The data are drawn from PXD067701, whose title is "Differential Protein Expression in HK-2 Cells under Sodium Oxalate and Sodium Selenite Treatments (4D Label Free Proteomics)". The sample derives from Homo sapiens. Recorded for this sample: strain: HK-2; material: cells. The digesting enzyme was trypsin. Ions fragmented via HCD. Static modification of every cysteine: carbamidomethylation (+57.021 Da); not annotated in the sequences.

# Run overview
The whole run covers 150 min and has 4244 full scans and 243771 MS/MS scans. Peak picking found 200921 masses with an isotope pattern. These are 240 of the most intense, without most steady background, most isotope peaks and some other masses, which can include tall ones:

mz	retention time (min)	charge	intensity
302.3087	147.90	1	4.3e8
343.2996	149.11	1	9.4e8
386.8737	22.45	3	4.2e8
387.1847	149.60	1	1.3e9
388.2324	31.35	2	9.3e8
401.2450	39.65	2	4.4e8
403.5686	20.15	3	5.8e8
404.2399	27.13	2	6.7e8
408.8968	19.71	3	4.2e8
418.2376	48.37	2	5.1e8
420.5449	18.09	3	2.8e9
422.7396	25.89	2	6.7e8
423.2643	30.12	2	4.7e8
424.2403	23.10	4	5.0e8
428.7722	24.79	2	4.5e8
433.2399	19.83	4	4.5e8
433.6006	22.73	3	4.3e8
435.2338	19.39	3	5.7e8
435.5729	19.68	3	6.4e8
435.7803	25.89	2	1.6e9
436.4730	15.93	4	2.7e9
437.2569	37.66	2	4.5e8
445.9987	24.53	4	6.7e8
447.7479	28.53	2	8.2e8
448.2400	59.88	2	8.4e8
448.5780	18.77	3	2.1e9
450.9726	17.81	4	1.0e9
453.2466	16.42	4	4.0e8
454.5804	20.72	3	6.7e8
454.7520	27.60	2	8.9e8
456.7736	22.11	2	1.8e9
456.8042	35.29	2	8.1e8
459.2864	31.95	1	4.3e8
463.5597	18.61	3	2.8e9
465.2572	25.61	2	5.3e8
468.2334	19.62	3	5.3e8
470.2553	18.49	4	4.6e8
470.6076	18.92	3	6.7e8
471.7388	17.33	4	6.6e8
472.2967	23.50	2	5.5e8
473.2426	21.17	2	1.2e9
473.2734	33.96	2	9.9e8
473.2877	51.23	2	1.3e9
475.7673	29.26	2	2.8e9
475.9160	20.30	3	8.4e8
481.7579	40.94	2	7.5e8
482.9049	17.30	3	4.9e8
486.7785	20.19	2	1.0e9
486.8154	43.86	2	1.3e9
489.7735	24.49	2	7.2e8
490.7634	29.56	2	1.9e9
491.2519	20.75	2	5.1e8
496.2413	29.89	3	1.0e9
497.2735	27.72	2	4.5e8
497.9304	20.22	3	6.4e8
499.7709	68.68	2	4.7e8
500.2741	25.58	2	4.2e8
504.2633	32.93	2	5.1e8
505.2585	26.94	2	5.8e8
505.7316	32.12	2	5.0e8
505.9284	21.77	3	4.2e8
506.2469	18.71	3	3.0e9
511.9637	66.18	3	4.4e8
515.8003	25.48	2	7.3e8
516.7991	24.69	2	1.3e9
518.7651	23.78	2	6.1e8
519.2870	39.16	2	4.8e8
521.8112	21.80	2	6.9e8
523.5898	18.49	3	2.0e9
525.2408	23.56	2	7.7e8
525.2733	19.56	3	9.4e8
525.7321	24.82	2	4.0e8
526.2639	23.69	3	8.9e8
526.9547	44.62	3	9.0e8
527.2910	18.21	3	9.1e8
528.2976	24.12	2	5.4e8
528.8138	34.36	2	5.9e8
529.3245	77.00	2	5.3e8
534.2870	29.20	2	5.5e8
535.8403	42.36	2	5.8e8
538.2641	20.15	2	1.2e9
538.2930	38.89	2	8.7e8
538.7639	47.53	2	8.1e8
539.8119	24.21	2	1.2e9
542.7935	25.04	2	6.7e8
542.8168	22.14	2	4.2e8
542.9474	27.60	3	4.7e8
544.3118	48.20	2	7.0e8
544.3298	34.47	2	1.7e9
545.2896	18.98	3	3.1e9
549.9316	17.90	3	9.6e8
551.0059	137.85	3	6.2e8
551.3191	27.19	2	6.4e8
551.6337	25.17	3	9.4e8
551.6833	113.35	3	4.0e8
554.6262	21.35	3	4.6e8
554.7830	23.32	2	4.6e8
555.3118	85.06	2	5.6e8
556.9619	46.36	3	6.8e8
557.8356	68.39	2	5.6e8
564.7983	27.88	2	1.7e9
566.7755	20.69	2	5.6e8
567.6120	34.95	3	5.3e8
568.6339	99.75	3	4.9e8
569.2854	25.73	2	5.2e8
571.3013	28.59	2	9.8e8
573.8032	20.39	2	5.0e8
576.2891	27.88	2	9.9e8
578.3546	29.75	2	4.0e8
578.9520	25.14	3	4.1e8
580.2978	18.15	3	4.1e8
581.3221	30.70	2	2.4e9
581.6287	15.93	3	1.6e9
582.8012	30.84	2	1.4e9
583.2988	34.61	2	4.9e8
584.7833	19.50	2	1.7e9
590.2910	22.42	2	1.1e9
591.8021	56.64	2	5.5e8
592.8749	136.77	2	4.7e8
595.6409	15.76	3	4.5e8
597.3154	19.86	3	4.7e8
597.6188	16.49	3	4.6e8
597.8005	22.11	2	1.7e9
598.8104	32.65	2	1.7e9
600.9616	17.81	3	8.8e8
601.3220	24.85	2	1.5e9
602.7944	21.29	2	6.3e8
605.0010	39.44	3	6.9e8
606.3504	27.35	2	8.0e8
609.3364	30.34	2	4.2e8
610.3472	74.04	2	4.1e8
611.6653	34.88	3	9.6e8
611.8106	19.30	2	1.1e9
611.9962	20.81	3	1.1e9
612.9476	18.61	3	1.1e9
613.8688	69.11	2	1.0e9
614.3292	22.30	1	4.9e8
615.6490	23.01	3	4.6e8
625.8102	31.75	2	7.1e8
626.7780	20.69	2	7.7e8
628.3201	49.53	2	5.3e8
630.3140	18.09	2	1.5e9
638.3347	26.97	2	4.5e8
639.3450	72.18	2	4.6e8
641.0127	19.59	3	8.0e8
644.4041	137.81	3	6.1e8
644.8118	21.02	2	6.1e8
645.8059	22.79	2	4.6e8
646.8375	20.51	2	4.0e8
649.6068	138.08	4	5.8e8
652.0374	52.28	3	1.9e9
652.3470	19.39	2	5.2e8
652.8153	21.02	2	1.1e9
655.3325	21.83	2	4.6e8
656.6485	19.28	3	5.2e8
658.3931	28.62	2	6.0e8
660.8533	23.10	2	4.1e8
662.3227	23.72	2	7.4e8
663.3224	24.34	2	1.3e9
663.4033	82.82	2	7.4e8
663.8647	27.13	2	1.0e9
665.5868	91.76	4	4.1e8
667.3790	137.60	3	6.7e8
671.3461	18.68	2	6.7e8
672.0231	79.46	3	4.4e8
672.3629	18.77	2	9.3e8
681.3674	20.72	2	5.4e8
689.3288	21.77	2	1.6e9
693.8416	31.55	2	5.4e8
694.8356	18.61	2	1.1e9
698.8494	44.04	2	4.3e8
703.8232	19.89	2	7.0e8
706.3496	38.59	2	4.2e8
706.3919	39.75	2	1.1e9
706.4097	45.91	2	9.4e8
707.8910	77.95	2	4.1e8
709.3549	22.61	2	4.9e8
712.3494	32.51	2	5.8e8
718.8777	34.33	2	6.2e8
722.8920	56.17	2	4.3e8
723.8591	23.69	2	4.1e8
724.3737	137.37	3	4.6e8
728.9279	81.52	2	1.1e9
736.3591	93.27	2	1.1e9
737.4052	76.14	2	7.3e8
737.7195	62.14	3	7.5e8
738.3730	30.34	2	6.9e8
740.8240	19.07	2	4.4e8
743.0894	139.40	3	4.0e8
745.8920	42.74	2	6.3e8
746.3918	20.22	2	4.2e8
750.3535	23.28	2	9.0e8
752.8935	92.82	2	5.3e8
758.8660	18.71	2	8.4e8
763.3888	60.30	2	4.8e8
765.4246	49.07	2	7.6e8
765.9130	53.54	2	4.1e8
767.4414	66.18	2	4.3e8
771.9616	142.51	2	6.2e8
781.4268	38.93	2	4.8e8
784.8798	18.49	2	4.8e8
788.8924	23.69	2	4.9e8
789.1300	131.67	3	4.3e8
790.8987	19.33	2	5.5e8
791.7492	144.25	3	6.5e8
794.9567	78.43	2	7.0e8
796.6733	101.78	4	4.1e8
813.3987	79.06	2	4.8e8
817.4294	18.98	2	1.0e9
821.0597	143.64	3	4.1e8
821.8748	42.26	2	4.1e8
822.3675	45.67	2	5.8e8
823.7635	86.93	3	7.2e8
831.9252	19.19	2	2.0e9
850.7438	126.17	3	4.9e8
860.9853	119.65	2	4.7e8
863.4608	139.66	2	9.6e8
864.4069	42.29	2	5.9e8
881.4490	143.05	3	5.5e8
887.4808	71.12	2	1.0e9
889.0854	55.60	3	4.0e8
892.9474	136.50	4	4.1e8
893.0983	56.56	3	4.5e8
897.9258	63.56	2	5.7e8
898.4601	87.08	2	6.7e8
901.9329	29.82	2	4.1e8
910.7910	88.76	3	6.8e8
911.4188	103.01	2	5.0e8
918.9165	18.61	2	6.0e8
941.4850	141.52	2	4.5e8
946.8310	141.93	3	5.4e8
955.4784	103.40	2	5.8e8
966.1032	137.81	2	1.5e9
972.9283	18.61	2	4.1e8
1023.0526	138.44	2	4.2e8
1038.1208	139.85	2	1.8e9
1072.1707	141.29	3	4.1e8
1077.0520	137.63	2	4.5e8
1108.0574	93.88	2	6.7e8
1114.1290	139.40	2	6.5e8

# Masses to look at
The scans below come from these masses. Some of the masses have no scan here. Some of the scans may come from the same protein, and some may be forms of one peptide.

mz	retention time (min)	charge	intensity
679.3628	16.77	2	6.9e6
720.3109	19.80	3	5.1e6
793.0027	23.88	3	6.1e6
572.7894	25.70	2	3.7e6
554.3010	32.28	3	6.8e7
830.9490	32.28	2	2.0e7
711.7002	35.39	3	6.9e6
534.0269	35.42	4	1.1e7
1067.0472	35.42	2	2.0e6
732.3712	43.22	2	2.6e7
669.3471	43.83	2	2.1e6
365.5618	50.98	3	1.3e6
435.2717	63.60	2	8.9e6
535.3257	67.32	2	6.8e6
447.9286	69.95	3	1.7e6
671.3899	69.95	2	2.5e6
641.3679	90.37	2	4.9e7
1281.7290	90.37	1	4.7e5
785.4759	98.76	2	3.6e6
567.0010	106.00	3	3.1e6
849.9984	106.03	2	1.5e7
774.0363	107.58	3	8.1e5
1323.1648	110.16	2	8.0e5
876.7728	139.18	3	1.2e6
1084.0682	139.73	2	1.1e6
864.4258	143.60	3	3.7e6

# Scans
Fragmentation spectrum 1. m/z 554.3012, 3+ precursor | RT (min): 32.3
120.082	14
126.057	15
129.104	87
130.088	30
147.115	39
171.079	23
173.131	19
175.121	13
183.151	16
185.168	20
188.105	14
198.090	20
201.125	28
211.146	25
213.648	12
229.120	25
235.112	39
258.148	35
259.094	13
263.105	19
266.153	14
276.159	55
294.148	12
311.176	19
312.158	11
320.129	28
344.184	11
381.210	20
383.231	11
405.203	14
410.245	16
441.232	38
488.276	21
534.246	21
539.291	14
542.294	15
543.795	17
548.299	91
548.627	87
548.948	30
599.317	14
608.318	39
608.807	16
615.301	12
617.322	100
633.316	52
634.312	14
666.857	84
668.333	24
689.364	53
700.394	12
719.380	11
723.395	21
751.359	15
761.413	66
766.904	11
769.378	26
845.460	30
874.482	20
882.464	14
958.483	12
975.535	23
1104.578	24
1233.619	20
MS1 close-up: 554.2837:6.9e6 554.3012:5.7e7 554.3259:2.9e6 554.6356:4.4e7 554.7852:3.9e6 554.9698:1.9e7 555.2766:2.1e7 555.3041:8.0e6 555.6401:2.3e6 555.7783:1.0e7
Peptide: QSISELELEDKLEK 0.99
Protein: DNA polymerase epsilon subunit 2 (POLE2, P56282)
Interpreted peaks:
129.104 y1-H2O
130.088 y1-NH3
147.115 y1
188.105 a2
198.090 b2-H2O
258.148 y2-H2O
276.159 y2
311.176 b3-H2O
312.158 b3-NH3
381.210 y6++
548.299 parent-H2O+++
548.627 parent-NH3+++
666.857 y11++
723.395 y12++
761.413 y6
766.904 y13++
769.378 b7-H2O
874.482 y7
882.464 b8-H2O

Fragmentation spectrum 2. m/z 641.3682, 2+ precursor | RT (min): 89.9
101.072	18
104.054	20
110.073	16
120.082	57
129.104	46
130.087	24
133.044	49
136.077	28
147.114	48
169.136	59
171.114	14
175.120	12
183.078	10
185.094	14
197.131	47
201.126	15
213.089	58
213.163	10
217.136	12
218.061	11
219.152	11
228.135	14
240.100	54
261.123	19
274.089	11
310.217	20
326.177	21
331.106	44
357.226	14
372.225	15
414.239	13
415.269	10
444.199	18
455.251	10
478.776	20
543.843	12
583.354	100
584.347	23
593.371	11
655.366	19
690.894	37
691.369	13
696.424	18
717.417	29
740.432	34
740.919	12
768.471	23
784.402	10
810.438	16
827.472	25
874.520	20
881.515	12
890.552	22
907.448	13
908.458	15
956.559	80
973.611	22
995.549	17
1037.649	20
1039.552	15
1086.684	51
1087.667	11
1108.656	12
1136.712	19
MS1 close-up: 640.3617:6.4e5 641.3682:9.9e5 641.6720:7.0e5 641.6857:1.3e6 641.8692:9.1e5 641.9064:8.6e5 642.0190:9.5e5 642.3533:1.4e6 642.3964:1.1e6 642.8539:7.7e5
Peptide: DPIPYLPPLEK 0.99
Protein: U1 small nuclear ribonucleoprotein 70 kDa (SNRNP70, P08621)
Interpreted peaks:
129.104 y1-H2O
130.087 y1-NH3
136.077 immonium Y
147.114 y1
185.094 a2
213.089 b2
326.177 b3
478.776 y8++
583.354 y5
584.347 int. PIPYL
696.424 y6
956.559 y8

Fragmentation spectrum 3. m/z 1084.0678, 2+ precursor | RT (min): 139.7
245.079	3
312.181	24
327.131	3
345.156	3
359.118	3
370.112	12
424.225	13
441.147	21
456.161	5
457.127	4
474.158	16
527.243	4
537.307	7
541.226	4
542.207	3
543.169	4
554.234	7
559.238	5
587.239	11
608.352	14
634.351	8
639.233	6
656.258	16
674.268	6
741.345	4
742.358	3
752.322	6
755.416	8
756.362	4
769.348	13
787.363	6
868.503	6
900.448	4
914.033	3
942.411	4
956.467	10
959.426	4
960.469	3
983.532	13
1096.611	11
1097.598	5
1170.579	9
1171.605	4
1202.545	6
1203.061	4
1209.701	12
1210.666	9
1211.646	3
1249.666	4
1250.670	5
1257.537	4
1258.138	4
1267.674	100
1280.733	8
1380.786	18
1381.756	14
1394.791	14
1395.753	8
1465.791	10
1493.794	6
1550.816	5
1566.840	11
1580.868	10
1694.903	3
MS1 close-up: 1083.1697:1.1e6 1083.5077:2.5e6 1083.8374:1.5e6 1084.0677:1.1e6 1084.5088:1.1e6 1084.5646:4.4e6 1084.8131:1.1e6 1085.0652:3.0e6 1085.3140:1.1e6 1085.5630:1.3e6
Peptide: N[+0.9840]NEDISIIPPLFTVSVDHR 0.65; or NN[+0.9840]EDISIIPPLFTVSVDHR 0.20
Protein: Translocon-associated protein subunit delta (SSR4, P51571)
Interpreted peaks, taking the likeliest candidate:
312.181 y2
359.118 b3
457.127 b4-NH3
474.158 b4
537.307 y9++
559.238 a5
587.239 b5
634.351 y11++
656.258 b6-H2O
674.268 b6
769.348 b7-H2O
787.363 b7
900.448 b8
1249.666 y11-H2O
1250.670 y11-NH3
1267.674 y11
1380.786 y12
1580.868 y14

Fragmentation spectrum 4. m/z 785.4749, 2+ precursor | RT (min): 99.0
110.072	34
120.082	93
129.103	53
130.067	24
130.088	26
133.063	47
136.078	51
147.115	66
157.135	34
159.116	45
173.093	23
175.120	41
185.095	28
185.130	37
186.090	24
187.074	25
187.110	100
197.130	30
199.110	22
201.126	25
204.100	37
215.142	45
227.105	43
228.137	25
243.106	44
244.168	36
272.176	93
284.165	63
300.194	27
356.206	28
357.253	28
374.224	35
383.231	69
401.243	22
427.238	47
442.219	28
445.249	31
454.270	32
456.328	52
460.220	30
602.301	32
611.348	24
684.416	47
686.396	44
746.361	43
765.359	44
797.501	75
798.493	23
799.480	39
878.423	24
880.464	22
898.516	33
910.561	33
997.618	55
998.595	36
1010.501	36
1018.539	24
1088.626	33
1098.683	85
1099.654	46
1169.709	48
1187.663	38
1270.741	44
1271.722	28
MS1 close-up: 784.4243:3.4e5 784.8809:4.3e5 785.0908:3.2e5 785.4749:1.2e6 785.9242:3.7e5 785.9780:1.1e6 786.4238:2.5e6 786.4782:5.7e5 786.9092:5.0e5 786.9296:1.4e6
Peptide: SVLTATSILNNPIVK 0.99
Protein: DBIRD complex subunit ZNF326 (ZNF326, Q5BKZ1)
Interpreted peaks:
129.103 y1-H2O
130.088 y1-NH3
147.115 y1
159.116 a2
187.110 b2
300.194 b3
383.231 b4-H2O
401.243 b4
454.270 b5-H2O
456.328 y4
684.416 y6
797.501 y7
910.561 y8
997.618 y9
1098.683 y10
1169.709 y11
1270.741 y12

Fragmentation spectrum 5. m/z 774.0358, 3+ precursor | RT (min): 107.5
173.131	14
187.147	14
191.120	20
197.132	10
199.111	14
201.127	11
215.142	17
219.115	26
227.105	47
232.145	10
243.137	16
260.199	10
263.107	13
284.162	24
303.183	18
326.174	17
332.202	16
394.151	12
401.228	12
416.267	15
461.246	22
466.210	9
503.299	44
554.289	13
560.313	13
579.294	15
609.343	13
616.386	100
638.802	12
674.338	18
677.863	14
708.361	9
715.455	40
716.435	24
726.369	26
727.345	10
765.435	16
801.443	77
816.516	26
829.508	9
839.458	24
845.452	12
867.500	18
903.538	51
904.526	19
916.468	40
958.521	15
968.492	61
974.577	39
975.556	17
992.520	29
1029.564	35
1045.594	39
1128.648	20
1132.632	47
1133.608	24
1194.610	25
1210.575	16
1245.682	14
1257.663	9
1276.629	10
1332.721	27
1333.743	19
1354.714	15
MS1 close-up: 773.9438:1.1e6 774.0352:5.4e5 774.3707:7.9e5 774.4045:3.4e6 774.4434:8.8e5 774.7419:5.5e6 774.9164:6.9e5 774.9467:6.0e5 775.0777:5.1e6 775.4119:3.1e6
Peptide: DFMIQGGDFVN[+0.9840]GDGTGVASIYR 0.45
Protein: Peptidyl-prolyl cis-trans isomerase H (PPIH, O43447), if the peptide is right
Interpreted peaks:
263.107 b2
609.343 y5
765.435 y7
1210.575 y12

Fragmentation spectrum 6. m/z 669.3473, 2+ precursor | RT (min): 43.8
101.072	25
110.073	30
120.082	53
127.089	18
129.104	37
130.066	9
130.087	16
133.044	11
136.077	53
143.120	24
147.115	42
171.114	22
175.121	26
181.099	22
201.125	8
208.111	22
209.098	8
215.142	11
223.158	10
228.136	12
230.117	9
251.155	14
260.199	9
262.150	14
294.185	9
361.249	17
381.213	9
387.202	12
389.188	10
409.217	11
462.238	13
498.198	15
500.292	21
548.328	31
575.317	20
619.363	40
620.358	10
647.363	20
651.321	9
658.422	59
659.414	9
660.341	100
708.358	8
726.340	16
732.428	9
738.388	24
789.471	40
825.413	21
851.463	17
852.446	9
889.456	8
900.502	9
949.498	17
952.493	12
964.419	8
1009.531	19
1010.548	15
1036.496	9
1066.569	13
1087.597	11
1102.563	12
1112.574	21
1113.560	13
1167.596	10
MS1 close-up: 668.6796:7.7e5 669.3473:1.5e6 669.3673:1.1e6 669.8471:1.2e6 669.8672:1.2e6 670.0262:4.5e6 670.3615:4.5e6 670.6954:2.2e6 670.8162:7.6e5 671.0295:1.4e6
Peptide: QPYCGIAPYIR 0.99
Protein: U1 small nuclear ribonucleoprotein 70 kDa (SNRNP70, P08621)
Interpreted peaks:
101.072 a1
133.044 immonium C(cam)
136.077 immonium Y
175.121 y1
208.111 b2-H2O
209.098 b2-NH3
389.188 b3
548.328 y4
619.363 y5
660.341 parent-H2O++
732.428 y6
789.471 y7
949.498 y8
1112.574 y9

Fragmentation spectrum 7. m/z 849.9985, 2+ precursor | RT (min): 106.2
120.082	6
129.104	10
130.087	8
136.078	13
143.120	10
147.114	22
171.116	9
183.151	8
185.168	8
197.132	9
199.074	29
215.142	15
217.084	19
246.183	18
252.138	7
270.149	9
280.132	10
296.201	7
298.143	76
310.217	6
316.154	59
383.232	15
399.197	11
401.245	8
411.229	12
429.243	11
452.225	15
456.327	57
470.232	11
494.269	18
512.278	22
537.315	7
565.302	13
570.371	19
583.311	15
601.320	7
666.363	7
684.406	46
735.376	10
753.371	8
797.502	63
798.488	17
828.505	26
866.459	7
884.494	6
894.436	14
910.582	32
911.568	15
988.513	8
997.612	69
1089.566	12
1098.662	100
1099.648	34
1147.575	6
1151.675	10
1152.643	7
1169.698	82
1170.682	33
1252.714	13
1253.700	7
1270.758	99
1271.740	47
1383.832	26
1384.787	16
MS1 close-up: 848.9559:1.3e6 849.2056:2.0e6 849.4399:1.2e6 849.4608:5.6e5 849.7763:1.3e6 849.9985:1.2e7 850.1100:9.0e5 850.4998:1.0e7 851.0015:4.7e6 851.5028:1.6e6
Against scan 4, this peptide measures about 129.05 Da heavier. Shared peaks include that scan's y1, y4, y6, y7, y9, y10, y11 and y12. Moved by the same mass: scan 4's b2 to 316.154 (b3 here), b3 to 429.243 (b4 here).
Peptide: ESVLTATSILNNPIVK 0.99
Protein: DBIRD complex subunit ZNF326 (ZNF326, Q5BKZ1)
Interpreted peaks:
129.104 y1-H2O
130.087 y1-NH3
147.114 y1
197.132 int. LT-H2O
199.074 b2-H2O
215.142 int. LT
217.084 b2
246.183 y2
298.143 b3-H2O
310.217 int. PIV
316.154 b3
401.245 a4
411.229 b4-H2O
429.243 b4
456.327 y4
512.278 b5-H2O
570.371 y5
583.311 b6-H2O
601.320 b6
684.406 y6
797.502 y7
884.494 b9-H2O
910.582 y8
997.612 y9
1098.662 y10
1151.675 y11-H2O
1169.698 y11
1270.758 y12
1383.832 y13

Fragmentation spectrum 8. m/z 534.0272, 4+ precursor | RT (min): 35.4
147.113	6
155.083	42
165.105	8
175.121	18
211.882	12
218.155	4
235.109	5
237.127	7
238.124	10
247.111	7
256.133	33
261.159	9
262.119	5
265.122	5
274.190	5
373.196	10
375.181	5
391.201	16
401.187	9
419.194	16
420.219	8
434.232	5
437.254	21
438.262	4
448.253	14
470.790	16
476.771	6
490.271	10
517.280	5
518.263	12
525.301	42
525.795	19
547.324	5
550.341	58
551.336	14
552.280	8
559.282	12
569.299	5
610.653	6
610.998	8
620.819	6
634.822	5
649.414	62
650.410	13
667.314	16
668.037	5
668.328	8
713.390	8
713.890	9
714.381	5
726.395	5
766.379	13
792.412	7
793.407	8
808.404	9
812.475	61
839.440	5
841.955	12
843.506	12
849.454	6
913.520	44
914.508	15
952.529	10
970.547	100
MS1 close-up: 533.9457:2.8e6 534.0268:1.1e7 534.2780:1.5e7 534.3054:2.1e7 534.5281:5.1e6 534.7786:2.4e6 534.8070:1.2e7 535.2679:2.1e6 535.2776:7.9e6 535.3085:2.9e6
Peptide: MGDFGSIHRPGIVVDYQNK 0.90
Protein: DBIRD complex subunit ZNF326 (ZNF326, Q5BKZ1)
Interpreted peaks:
147.113 y1
261.159 y2
375.181 y6-NH3++
552.280 y4
610.653 y16+++
634.822 b12++
667.314 y5
713.390 y12++
713.890 y12++ 13C
766.379 y6
841.955 y15++

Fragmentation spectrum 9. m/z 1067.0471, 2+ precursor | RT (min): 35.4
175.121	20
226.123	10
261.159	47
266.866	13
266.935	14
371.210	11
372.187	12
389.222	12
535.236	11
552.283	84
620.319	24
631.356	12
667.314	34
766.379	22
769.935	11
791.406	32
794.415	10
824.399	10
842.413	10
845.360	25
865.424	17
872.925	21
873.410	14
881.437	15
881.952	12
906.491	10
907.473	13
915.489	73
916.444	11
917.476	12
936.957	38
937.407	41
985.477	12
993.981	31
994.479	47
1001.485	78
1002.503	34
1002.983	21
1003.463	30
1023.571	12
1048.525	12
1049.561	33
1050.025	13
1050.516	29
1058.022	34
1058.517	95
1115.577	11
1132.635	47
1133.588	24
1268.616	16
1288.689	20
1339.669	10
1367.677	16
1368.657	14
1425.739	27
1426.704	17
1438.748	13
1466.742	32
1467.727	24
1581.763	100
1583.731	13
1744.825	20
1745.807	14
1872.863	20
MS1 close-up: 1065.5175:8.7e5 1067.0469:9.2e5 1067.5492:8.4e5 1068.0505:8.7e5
The same neutral mass as scan 8, in a different charge state and at about the same time. Shared peaks include scan 8's y2, y4, y5 and y6.
Peptide: MGDFGSIHRPGIVVDYQNK 0.99
Protein: DBIRD complex subunit ZNF326 (ZNF326, Q5BKZ1)
Interpreted peaks:
261.159 y2
372.187 y3-NH3
389.222 y3
552.283 y4
667.314 y5
766.379 y6
769.935 y13++
791.406 b15++
845.360 b8
865.424 y7
872.925 b16++
906.491 y16-H2O++
915.489 y16++
936.957 b17++
985.477 b18-NH3++
993.981 b18++
994.479 b18++ 13C
1058.022 parent-H2O++
1058.517 parent-NH3++
1115.577 y10-NH3
1268.616 b12
1288.689 y11
1367.677 b13
1425.739 y12
1466.742 b14
1581.763 b15
1744.825 b16

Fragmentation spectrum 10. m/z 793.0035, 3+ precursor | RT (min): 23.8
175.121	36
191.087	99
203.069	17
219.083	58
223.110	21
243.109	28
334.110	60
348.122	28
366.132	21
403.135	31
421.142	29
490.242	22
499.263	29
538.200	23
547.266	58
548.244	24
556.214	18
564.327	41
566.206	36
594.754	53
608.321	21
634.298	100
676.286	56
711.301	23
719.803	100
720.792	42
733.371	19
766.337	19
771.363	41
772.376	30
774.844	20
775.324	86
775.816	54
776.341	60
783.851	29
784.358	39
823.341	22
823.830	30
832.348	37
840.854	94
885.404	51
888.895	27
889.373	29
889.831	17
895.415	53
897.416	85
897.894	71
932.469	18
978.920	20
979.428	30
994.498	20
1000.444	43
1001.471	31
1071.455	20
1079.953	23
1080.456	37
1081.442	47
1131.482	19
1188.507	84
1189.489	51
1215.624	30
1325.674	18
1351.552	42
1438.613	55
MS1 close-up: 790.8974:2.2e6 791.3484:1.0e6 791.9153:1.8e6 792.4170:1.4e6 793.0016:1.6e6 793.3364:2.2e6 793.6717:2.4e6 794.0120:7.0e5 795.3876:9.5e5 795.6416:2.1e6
Peptide: SMDSYLNQSYGMDNHSGGGGGSR 0.99
Protein: DBIRD complex subunit ZNF326 (ZNF326, Q5BKZ1)
Interpreted peaks:
175.121 y1
191.087 a2
203.069 int. DS
219.083 b2
334.110 b3
348.122 int. DSY-H2O
366.132 int. DSY
403.135 b4-H2O
421.142 b4
490.242 y6
547.266 y7
566.206 b5-H2O
594.754 y13++
634.298 y8
676.286 y14++
711.301 y15-NH3++
719.803 y15++
771.363 y9
775.324 y16-NH3++
832.348 y17-NH3++
840.854 y17++
885.404 y10
888.895 y18-NH3++
978.920 y19++
979.428 y19++ 13C
1000.444 y11
1071.455 y21-NH3++
1079.953 y21++
1080.456 y21++ 13C
1131.482 y12
1188.507 y13
1189.489 b10
1351.552 y14
1438.613 y15

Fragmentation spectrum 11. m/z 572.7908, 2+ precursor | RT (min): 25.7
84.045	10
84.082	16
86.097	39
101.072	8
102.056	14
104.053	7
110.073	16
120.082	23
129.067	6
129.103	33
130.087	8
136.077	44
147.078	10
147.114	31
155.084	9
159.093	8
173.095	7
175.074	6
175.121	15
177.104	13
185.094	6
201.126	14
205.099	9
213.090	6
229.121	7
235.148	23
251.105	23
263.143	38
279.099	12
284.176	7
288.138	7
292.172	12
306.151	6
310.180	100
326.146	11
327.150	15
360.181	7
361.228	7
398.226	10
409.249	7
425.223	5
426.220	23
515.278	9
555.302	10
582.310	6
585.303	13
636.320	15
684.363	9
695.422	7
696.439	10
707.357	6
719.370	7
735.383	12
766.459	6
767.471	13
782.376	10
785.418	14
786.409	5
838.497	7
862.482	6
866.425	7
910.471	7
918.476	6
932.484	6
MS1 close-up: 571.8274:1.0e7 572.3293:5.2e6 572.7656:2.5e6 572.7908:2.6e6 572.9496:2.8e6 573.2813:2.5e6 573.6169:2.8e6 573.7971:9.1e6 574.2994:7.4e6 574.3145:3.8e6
Peptide: DPFTVHMAAR 0.90
Protein: V-type proton ATPase subunit H (ATP6V1H, Q9UI12)
Interpreted peaks:
104.053 immonium M
110.073 immonium H
120.082 immonium F
175.121 y1
185.094 a2
213.090 b2
515.278 y9++
585.303 y5
684.363 y6
785.418 y7
932.484 y8

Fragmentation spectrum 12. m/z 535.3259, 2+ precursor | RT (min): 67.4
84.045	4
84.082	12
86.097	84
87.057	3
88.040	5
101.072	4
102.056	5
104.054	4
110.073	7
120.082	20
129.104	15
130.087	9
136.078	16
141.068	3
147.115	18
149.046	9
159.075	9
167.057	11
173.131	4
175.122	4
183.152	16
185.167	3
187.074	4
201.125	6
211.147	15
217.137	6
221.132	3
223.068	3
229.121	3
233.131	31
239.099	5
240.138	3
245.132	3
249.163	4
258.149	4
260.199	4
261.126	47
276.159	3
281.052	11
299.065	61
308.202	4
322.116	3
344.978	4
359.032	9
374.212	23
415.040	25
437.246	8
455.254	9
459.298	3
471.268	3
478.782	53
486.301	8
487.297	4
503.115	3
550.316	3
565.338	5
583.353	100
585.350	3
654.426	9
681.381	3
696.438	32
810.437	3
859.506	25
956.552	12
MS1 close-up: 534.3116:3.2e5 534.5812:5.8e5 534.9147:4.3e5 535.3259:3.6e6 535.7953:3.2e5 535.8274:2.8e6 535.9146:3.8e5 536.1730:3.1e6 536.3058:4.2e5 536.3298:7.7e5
Relative to scan 2, this peptide measures about 212.08 Da lighter. The peaks in common include that scan's y1, y5, y6, y8 and y8++.
Peptide: IPYLPPLEK 0.99
Protein: U1 small nuclear ribonucleoprotein 70 kDa (SNRNP70, P08621)
Interpreted peaks:
84.045 immonium E-H2O
84.082 immonium K-NH3
86.097 immonium L/I
102.056 immonium E
129.104 y1-H2O
130.087 y1-NH3
136.078 immonium Y
147.115 y1
183.152 a2
211.147 b2
233.131 int. PY-CO
258.149 y2-H2O
261.126 int. PY
276.159 y2
308.202 int. LPP
374.212 b3
437.246 int. PPLE
471.268 int. PYLP
478.782 y8++
486.301 y4
487.297 b4
565.338 y5-H2O
583.353 y5
696.438 y6
859.506 y7
956.552 y8

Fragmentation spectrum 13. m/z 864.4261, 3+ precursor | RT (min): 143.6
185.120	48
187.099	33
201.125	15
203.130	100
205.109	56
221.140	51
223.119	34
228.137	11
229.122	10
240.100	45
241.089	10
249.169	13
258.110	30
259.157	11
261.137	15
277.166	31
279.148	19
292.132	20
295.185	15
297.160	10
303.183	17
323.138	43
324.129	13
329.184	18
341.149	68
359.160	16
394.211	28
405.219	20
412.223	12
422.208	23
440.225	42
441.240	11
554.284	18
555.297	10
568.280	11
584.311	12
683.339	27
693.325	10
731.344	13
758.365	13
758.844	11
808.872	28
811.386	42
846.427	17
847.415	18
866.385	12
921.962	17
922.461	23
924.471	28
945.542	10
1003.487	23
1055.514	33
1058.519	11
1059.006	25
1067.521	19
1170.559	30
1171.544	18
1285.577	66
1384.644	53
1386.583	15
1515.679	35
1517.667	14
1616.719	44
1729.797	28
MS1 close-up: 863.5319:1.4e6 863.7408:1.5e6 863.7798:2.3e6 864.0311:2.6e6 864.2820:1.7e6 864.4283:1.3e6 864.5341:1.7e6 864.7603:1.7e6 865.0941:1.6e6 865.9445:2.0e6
Peptide: EQTVQYILTMVDDMLQENHQR 0.99
Protein: V-type proton ATPase subunit H (ATP6V1H, Q9UI12)
Interpreted peaks:
201.125 int. TV
228.137 int. VQ
240.100 b2-H2O
258.110 b2
292.132 int. QY
303.183 y2
329.184 int. QTV
341.149 b3-H2O
359.160 b3
405.219 int. QYI
440.225 b4-H2O
554.284 y4
568.280 b5-H2O
683.339 y5
731.344 b6-H2O
808.872 y13++
811.386 y6
921.962 y15++
922.461 y15++ 13C
924.471 y7
1003.487 y16++
1055.514 y8
1058.519 y17-H2O++
1059.006 y17-NH3++
1067.521 y17++
1170.559 y9
1285.577 y10
1384.644 y11
1515.679 y12
1616.719 y13
1729.797 y14

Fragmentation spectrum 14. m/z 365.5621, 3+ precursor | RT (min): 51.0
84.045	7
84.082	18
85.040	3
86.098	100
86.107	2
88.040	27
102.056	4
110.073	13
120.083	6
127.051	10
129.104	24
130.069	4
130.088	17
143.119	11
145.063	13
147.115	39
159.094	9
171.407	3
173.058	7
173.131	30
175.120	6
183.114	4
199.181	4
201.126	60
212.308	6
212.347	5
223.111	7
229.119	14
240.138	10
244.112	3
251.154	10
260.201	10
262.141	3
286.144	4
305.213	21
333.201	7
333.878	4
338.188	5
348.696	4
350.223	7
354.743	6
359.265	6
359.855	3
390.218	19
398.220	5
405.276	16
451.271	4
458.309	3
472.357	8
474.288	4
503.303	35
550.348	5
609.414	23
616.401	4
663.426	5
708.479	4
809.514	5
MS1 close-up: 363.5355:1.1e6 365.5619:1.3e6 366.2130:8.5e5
Peptide: DGLTVHLVIK 0.99
Protein: Ubiquilin-1 (UBQLN1, Q9UMX0) (or a close relative)
Interpreted peaks:
84.082 immonium K-NH3
86.098 immonium L/I
88.040 a1
110.073 immonium H
129.104 y1-H2O
130.088 y1-NH3
145.063 a2
147.115 y1
173.058 b2
173.131 int. TV-CO
183.114 int. TV-H2O
201.126 int. TV
251.154 int. HL
260.201 y2
286.144 b3
305.213 y5++
338.188 int. TVH
350.223 int. VHL
354.743 y6++
359.265 y3
405.276 y7++
451.271 int. LTVH
472.357 y4
609.414 y5
708.479 y6
809.514 y7

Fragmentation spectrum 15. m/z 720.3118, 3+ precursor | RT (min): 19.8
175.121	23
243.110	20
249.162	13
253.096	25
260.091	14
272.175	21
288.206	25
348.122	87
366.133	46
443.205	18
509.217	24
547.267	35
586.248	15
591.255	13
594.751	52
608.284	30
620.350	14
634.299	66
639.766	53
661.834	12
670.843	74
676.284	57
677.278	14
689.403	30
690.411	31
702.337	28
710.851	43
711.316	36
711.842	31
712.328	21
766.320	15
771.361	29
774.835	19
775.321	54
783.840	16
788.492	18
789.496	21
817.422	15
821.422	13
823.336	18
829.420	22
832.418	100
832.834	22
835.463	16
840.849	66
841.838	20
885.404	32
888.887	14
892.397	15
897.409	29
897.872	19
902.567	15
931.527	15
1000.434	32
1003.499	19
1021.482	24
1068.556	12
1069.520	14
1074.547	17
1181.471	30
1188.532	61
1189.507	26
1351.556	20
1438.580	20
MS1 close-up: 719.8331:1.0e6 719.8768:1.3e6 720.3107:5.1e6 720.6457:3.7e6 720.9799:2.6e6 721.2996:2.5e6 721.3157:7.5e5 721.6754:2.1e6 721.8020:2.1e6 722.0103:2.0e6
Relative to scan 10, this peptide measures about 218.08 Da lighter. The peaks in common include that scan's y8, y9, y10, y11, y13++, y14, y14++ and y17++.
Peptide: DSYLNQSYGMDNHSGGGGGSR 0.99
Protein: DBIRD complex subunit ZNF326 (ZNF326, Q5BKZ1)
Interpreted peaks:
175.121 y1
348.122 b3-H2O
366.133 b3
443.205 y10++
547.267 y7
594.751 y13++
634.299 y8
676.284 y14++
771.361 y9
774.835 y16-H2O++
775.321 y16-NH3++
783.840 y16++
840.849 y17++
885.404 y10
888.887 y18-NH3++
897.409 y18++
1000.434 y11
1351.556 y14
1438.580 y15

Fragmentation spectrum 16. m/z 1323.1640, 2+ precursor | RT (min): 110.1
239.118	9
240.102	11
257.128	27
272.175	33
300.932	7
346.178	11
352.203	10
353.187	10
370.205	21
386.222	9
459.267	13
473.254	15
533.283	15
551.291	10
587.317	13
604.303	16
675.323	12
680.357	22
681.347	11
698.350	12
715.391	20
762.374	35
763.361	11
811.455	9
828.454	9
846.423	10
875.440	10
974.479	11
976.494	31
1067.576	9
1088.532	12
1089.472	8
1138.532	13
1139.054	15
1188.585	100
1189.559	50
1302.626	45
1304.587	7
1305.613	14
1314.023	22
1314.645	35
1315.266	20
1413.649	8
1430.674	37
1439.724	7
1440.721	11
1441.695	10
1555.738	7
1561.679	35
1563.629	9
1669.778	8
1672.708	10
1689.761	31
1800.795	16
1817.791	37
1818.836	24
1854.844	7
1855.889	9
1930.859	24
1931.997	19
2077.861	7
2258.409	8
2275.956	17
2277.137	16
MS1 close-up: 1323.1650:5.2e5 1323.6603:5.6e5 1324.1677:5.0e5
Peptide: QQLPTFLQQMQNPDTLSAMSNPR 0.99
Protein: Ubiquilin-1 (UBQLN1, Q9UMX0)
Interpreted peaks:
239.118 b2-H2O
240.102 b2-NH3
257.128 b2
272.175 y2
346.178 int. PTF
352.203 b3-H2O
353.187 b3-NH3
370.205 b3
386.222 y3
473.254 y4
551.291 b5-NH3
587.317 int. PTFLQ
675.323 y6
698.350 b6-NH3
715.391 b6
828.454 b7
875.440 y8
976.494 y9
1138.532 y20++
1188.585 y11
1302.626 y12
1314.645 parent-NH3++
1413.649 y13-NH3
1430.674 y13
1439.724 b12-H2O
1440.721 b12-NH3
1561.679 y14
1669.778 b14
1689.761 y15
1800.795 y16-NH3
1817.791 y16

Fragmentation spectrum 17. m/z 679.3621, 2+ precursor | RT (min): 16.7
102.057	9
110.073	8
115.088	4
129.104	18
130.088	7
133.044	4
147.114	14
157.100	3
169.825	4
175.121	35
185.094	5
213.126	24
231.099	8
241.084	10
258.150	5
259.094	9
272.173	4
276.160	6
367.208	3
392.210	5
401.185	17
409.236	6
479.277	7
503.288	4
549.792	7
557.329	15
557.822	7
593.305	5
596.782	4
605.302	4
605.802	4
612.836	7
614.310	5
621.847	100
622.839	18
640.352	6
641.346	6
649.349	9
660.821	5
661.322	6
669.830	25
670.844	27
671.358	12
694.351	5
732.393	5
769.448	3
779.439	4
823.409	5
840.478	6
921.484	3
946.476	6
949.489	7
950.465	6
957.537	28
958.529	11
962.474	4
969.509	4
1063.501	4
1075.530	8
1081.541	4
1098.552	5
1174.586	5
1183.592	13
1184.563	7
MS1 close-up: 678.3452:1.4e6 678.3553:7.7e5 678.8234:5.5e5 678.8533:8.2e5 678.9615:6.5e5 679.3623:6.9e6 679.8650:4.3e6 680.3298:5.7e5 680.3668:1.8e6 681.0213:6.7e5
Peptide: DERPGPSPLPHR 0.45
Protein: U1 small nuclear ribonucleoprotein 70 kDa (SNRNP70, P08621), if the peptide is right
Interpreted peaks:
102.057 immonium E
110.073 immonium H
175.121 y1
392.210 y3-NH3
401.185 b3
409.236 y3
479.277 y9++
557.329 y10++
612.836 y11-H2O++
621.847 y11++
670.844 parent-NH3++
921.484 a9
949.489 b9
957.537 y9
1183.592 b11

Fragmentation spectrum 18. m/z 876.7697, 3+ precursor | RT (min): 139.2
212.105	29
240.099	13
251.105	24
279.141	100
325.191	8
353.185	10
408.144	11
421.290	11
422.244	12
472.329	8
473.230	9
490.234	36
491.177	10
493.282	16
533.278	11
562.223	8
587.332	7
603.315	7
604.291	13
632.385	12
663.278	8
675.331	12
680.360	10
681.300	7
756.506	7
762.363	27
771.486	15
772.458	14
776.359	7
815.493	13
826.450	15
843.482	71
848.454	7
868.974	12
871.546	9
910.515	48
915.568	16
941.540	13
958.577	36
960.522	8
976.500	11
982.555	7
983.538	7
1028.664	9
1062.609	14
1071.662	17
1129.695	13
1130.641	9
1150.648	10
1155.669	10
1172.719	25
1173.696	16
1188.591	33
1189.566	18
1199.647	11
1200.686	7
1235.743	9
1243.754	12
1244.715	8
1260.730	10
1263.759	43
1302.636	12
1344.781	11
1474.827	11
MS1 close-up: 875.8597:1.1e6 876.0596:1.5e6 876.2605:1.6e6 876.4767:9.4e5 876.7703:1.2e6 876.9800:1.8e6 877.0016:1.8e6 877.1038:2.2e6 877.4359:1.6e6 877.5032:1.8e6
Compared with scan 16, this peptide measures about 17.03 Da lighter. Recurring here: scan 16's y6, y9, y11 and y12. Moved by the same mass: that scan's b2 to 240.099, b3 to 353.185.
Peptide: [-17.0265]-QQLPTFLQQMQNPDTLSAMSNPR 0.90
Protein: Ubiquilin-1 (UBQLN1, Q9UMX0)
Interpreted peaks:
212.105 a2
240.099 b2
325.191 a3
353.185 b3
533.278 b5-H2O
604.291 y5
675.331 y6
762.363 y7
976.500 y9
1188.591 y11
1302.636 y12

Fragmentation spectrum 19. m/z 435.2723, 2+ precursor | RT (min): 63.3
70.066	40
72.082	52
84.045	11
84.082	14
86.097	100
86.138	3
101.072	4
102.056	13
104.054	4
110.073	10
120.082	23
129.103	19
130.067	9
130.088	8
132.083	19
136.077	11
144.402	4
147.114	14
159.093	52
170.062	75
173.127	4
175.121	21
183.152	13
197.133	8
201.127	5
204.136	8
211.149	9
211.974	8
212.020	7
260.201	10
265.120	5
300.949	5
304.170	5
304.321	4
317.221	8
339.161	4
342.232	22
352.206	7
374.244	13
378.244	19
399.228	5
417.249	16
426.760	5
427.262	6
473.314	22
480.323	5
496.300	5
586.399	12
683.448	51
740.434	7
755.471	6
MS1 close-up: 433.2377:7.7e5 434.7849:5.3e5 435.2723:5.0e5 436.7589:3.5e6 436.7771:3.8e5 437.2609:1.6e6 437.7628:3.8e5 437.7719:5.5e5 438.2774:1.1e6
Peptide: WPIVGLGK 0.99
Protein: Transmembrane protein 245 (TMEM245, Q9H330)
Interpreted peaks:
70.066 immonium P
72.082 immonium V
84.082 immonium K-NH3
86.097 immonium L/I
129.103 y1-H2O
130.088 y1-NH3
147.114 y1
159.093 immonium W
204.136 y2
317.221 y3
342.232 y7++
374.244 y4
426.760 parent-NH3++
473.314 y5
480.323 int. PIVGL
496.300 b4
586.399 y6
683.448 y7

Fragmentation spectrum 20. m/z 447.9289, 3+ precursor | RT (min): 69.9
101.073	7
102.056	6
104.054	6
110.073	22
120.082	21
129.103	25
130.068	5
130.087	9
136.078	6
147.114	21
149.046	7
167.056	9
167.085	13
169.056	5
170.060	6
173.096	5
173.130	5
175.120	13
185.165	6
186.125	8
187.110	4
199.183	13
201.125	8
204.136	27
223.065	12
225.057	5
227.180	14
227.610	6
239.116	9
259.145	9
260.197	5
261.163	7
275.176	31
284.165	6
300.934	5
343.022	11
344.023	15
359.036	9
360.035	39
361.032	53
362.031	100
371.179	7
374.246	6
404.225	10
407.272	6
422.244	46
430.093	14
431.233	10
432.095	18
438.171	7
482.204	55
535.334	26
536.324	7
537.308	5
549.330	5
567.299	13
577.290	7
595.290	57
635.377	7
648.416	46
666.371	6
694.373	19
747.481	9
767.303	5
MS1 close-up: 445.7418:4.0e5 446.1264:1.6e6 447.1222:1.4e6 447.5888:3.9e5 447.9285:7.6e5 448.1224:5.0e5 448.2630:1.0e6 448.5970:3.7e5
Peptide: HTDQLVLIFAGK 0.99
Protein: Ubiquilin-1 (UBQLN1, Q9UMX0)
Interpreted peaks:
101.073 immonium Q
110.073 immonium H
120.082 immonium F
129.103 y1-H2O
130.087 y1-NH3
147.114 y1
186.125 y2-H2O
187.110 y2-NH3
199.183 int. LI-CO
204.136 y2
227.180 int. LI
239.116 b2
261.163 int. IF
275.176 y3
374.246 y7++
404.225 b7++
422.244 y4
482.204 b4
535.334 y5
595.290 b5
648.416 y6
747.481 y7

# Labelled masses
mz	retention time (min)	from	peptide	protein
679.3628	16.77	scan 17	DERPGPSPLPHR (only a guess)	SNRNP70, if the peptide is right
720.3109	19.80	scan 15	DSYLNQSYGMDNHSGGGGGSR	ZNF326
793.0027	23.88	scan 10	SMDSYLNQSYGMDNHSGGGGGSR	ZNF326
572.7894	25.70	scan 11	DPFTVHMAAR	ATP6V1H
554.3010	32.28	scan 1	QSISELELEDKLEK	POLE2
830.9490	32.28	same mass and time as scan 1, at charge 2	QSISELELEDKLEK	POLE2
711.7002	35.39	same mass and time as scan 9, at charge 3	MGDFGSIHRPGIVVDYQNK	ZNF326
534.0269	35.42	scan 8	MGDFGSIHRPGIVVDYQNK	ZNF326
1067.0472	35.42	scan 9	MGDFGSIHRPGIVVDYQNK	ZNF326
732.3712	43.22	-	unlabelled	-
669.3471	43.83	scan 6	QPYCGIAPYIR	SNRNP70
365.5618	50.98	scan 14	DGLTVHLVIK	UBQLN1 (or a close relative)
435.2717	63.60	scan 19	WPIVGLGK	TMEM245
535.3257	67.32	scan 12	IPYLPPLEK	SNRNP70
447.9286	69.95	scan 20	HTDQLVLIFAGK	UBQLN1
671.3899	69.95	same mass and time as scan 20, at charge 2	HTDQLVLIFAGK	UBQLN1
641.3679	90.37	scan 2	DPIPYLPPLEK	SNRNP70
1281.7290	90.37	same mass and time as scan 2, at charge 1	DPIPYLPPLEK	SNRNP70
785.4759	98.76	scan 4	SVLTATSILNNPIVK	ZNF326
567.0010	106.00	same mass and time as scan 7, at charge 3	ESVLTATSILNNPIVK	ZNF326
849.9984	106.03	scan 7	ESVLTATSILNNPIVK	ZNF326
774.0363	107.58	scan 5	DFMIQGGDFVN[+0.9840]GDGTGVASIYR (only a guess)	PPIH, if the peptide is right
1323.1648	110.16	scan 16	QQLPTFLQQMQNPDTLSAMSNPR	UBQLN1
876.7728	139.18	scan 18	[-17.0265]-QQLPTFLQQMQNPDTLSAMSNPR	UBQLN1
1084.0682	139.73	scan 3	N[+0.9840]NEDISIIPPLFTVSVDHR (site uncertain)	SSR4
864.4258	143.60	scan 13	EQTVQYILTMVDDMLQENHQR	ATP6V1H

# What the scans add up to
- Scans 2, 6 and 12: 3 peptides of U1 small nuclear ribonucleoprotein 70 kDa (SNRNP70, P08621). These scans cover residues 17-27 and 36-46 of its 437 residues. Scan 17 may belong here too.
- Scans 4, 7, 8, 9, 10 and 15: 5 peptides of DBIRD complex subunit ZNF326 (ZNF326, Q5BKZ1). These scans cover residues 48-70, 207-225 and 444-459 of its 582 residues.
- Scans 11 and 13: 2 peptides of V-type proton ATPase subunit H (ATP6V1H, Q9UI12). These scans cover residues 87-107 and 134-143 of its 483 residues.
- Scans 14, 16, 18 and 20: 3 peptides of Ubiquilin-1 (UBQLN1, Q9UMX0). These scans cover residues 72-83, 98-107 and 436-458 of its 589 residues. 1 of the peptides could also come from a close relative.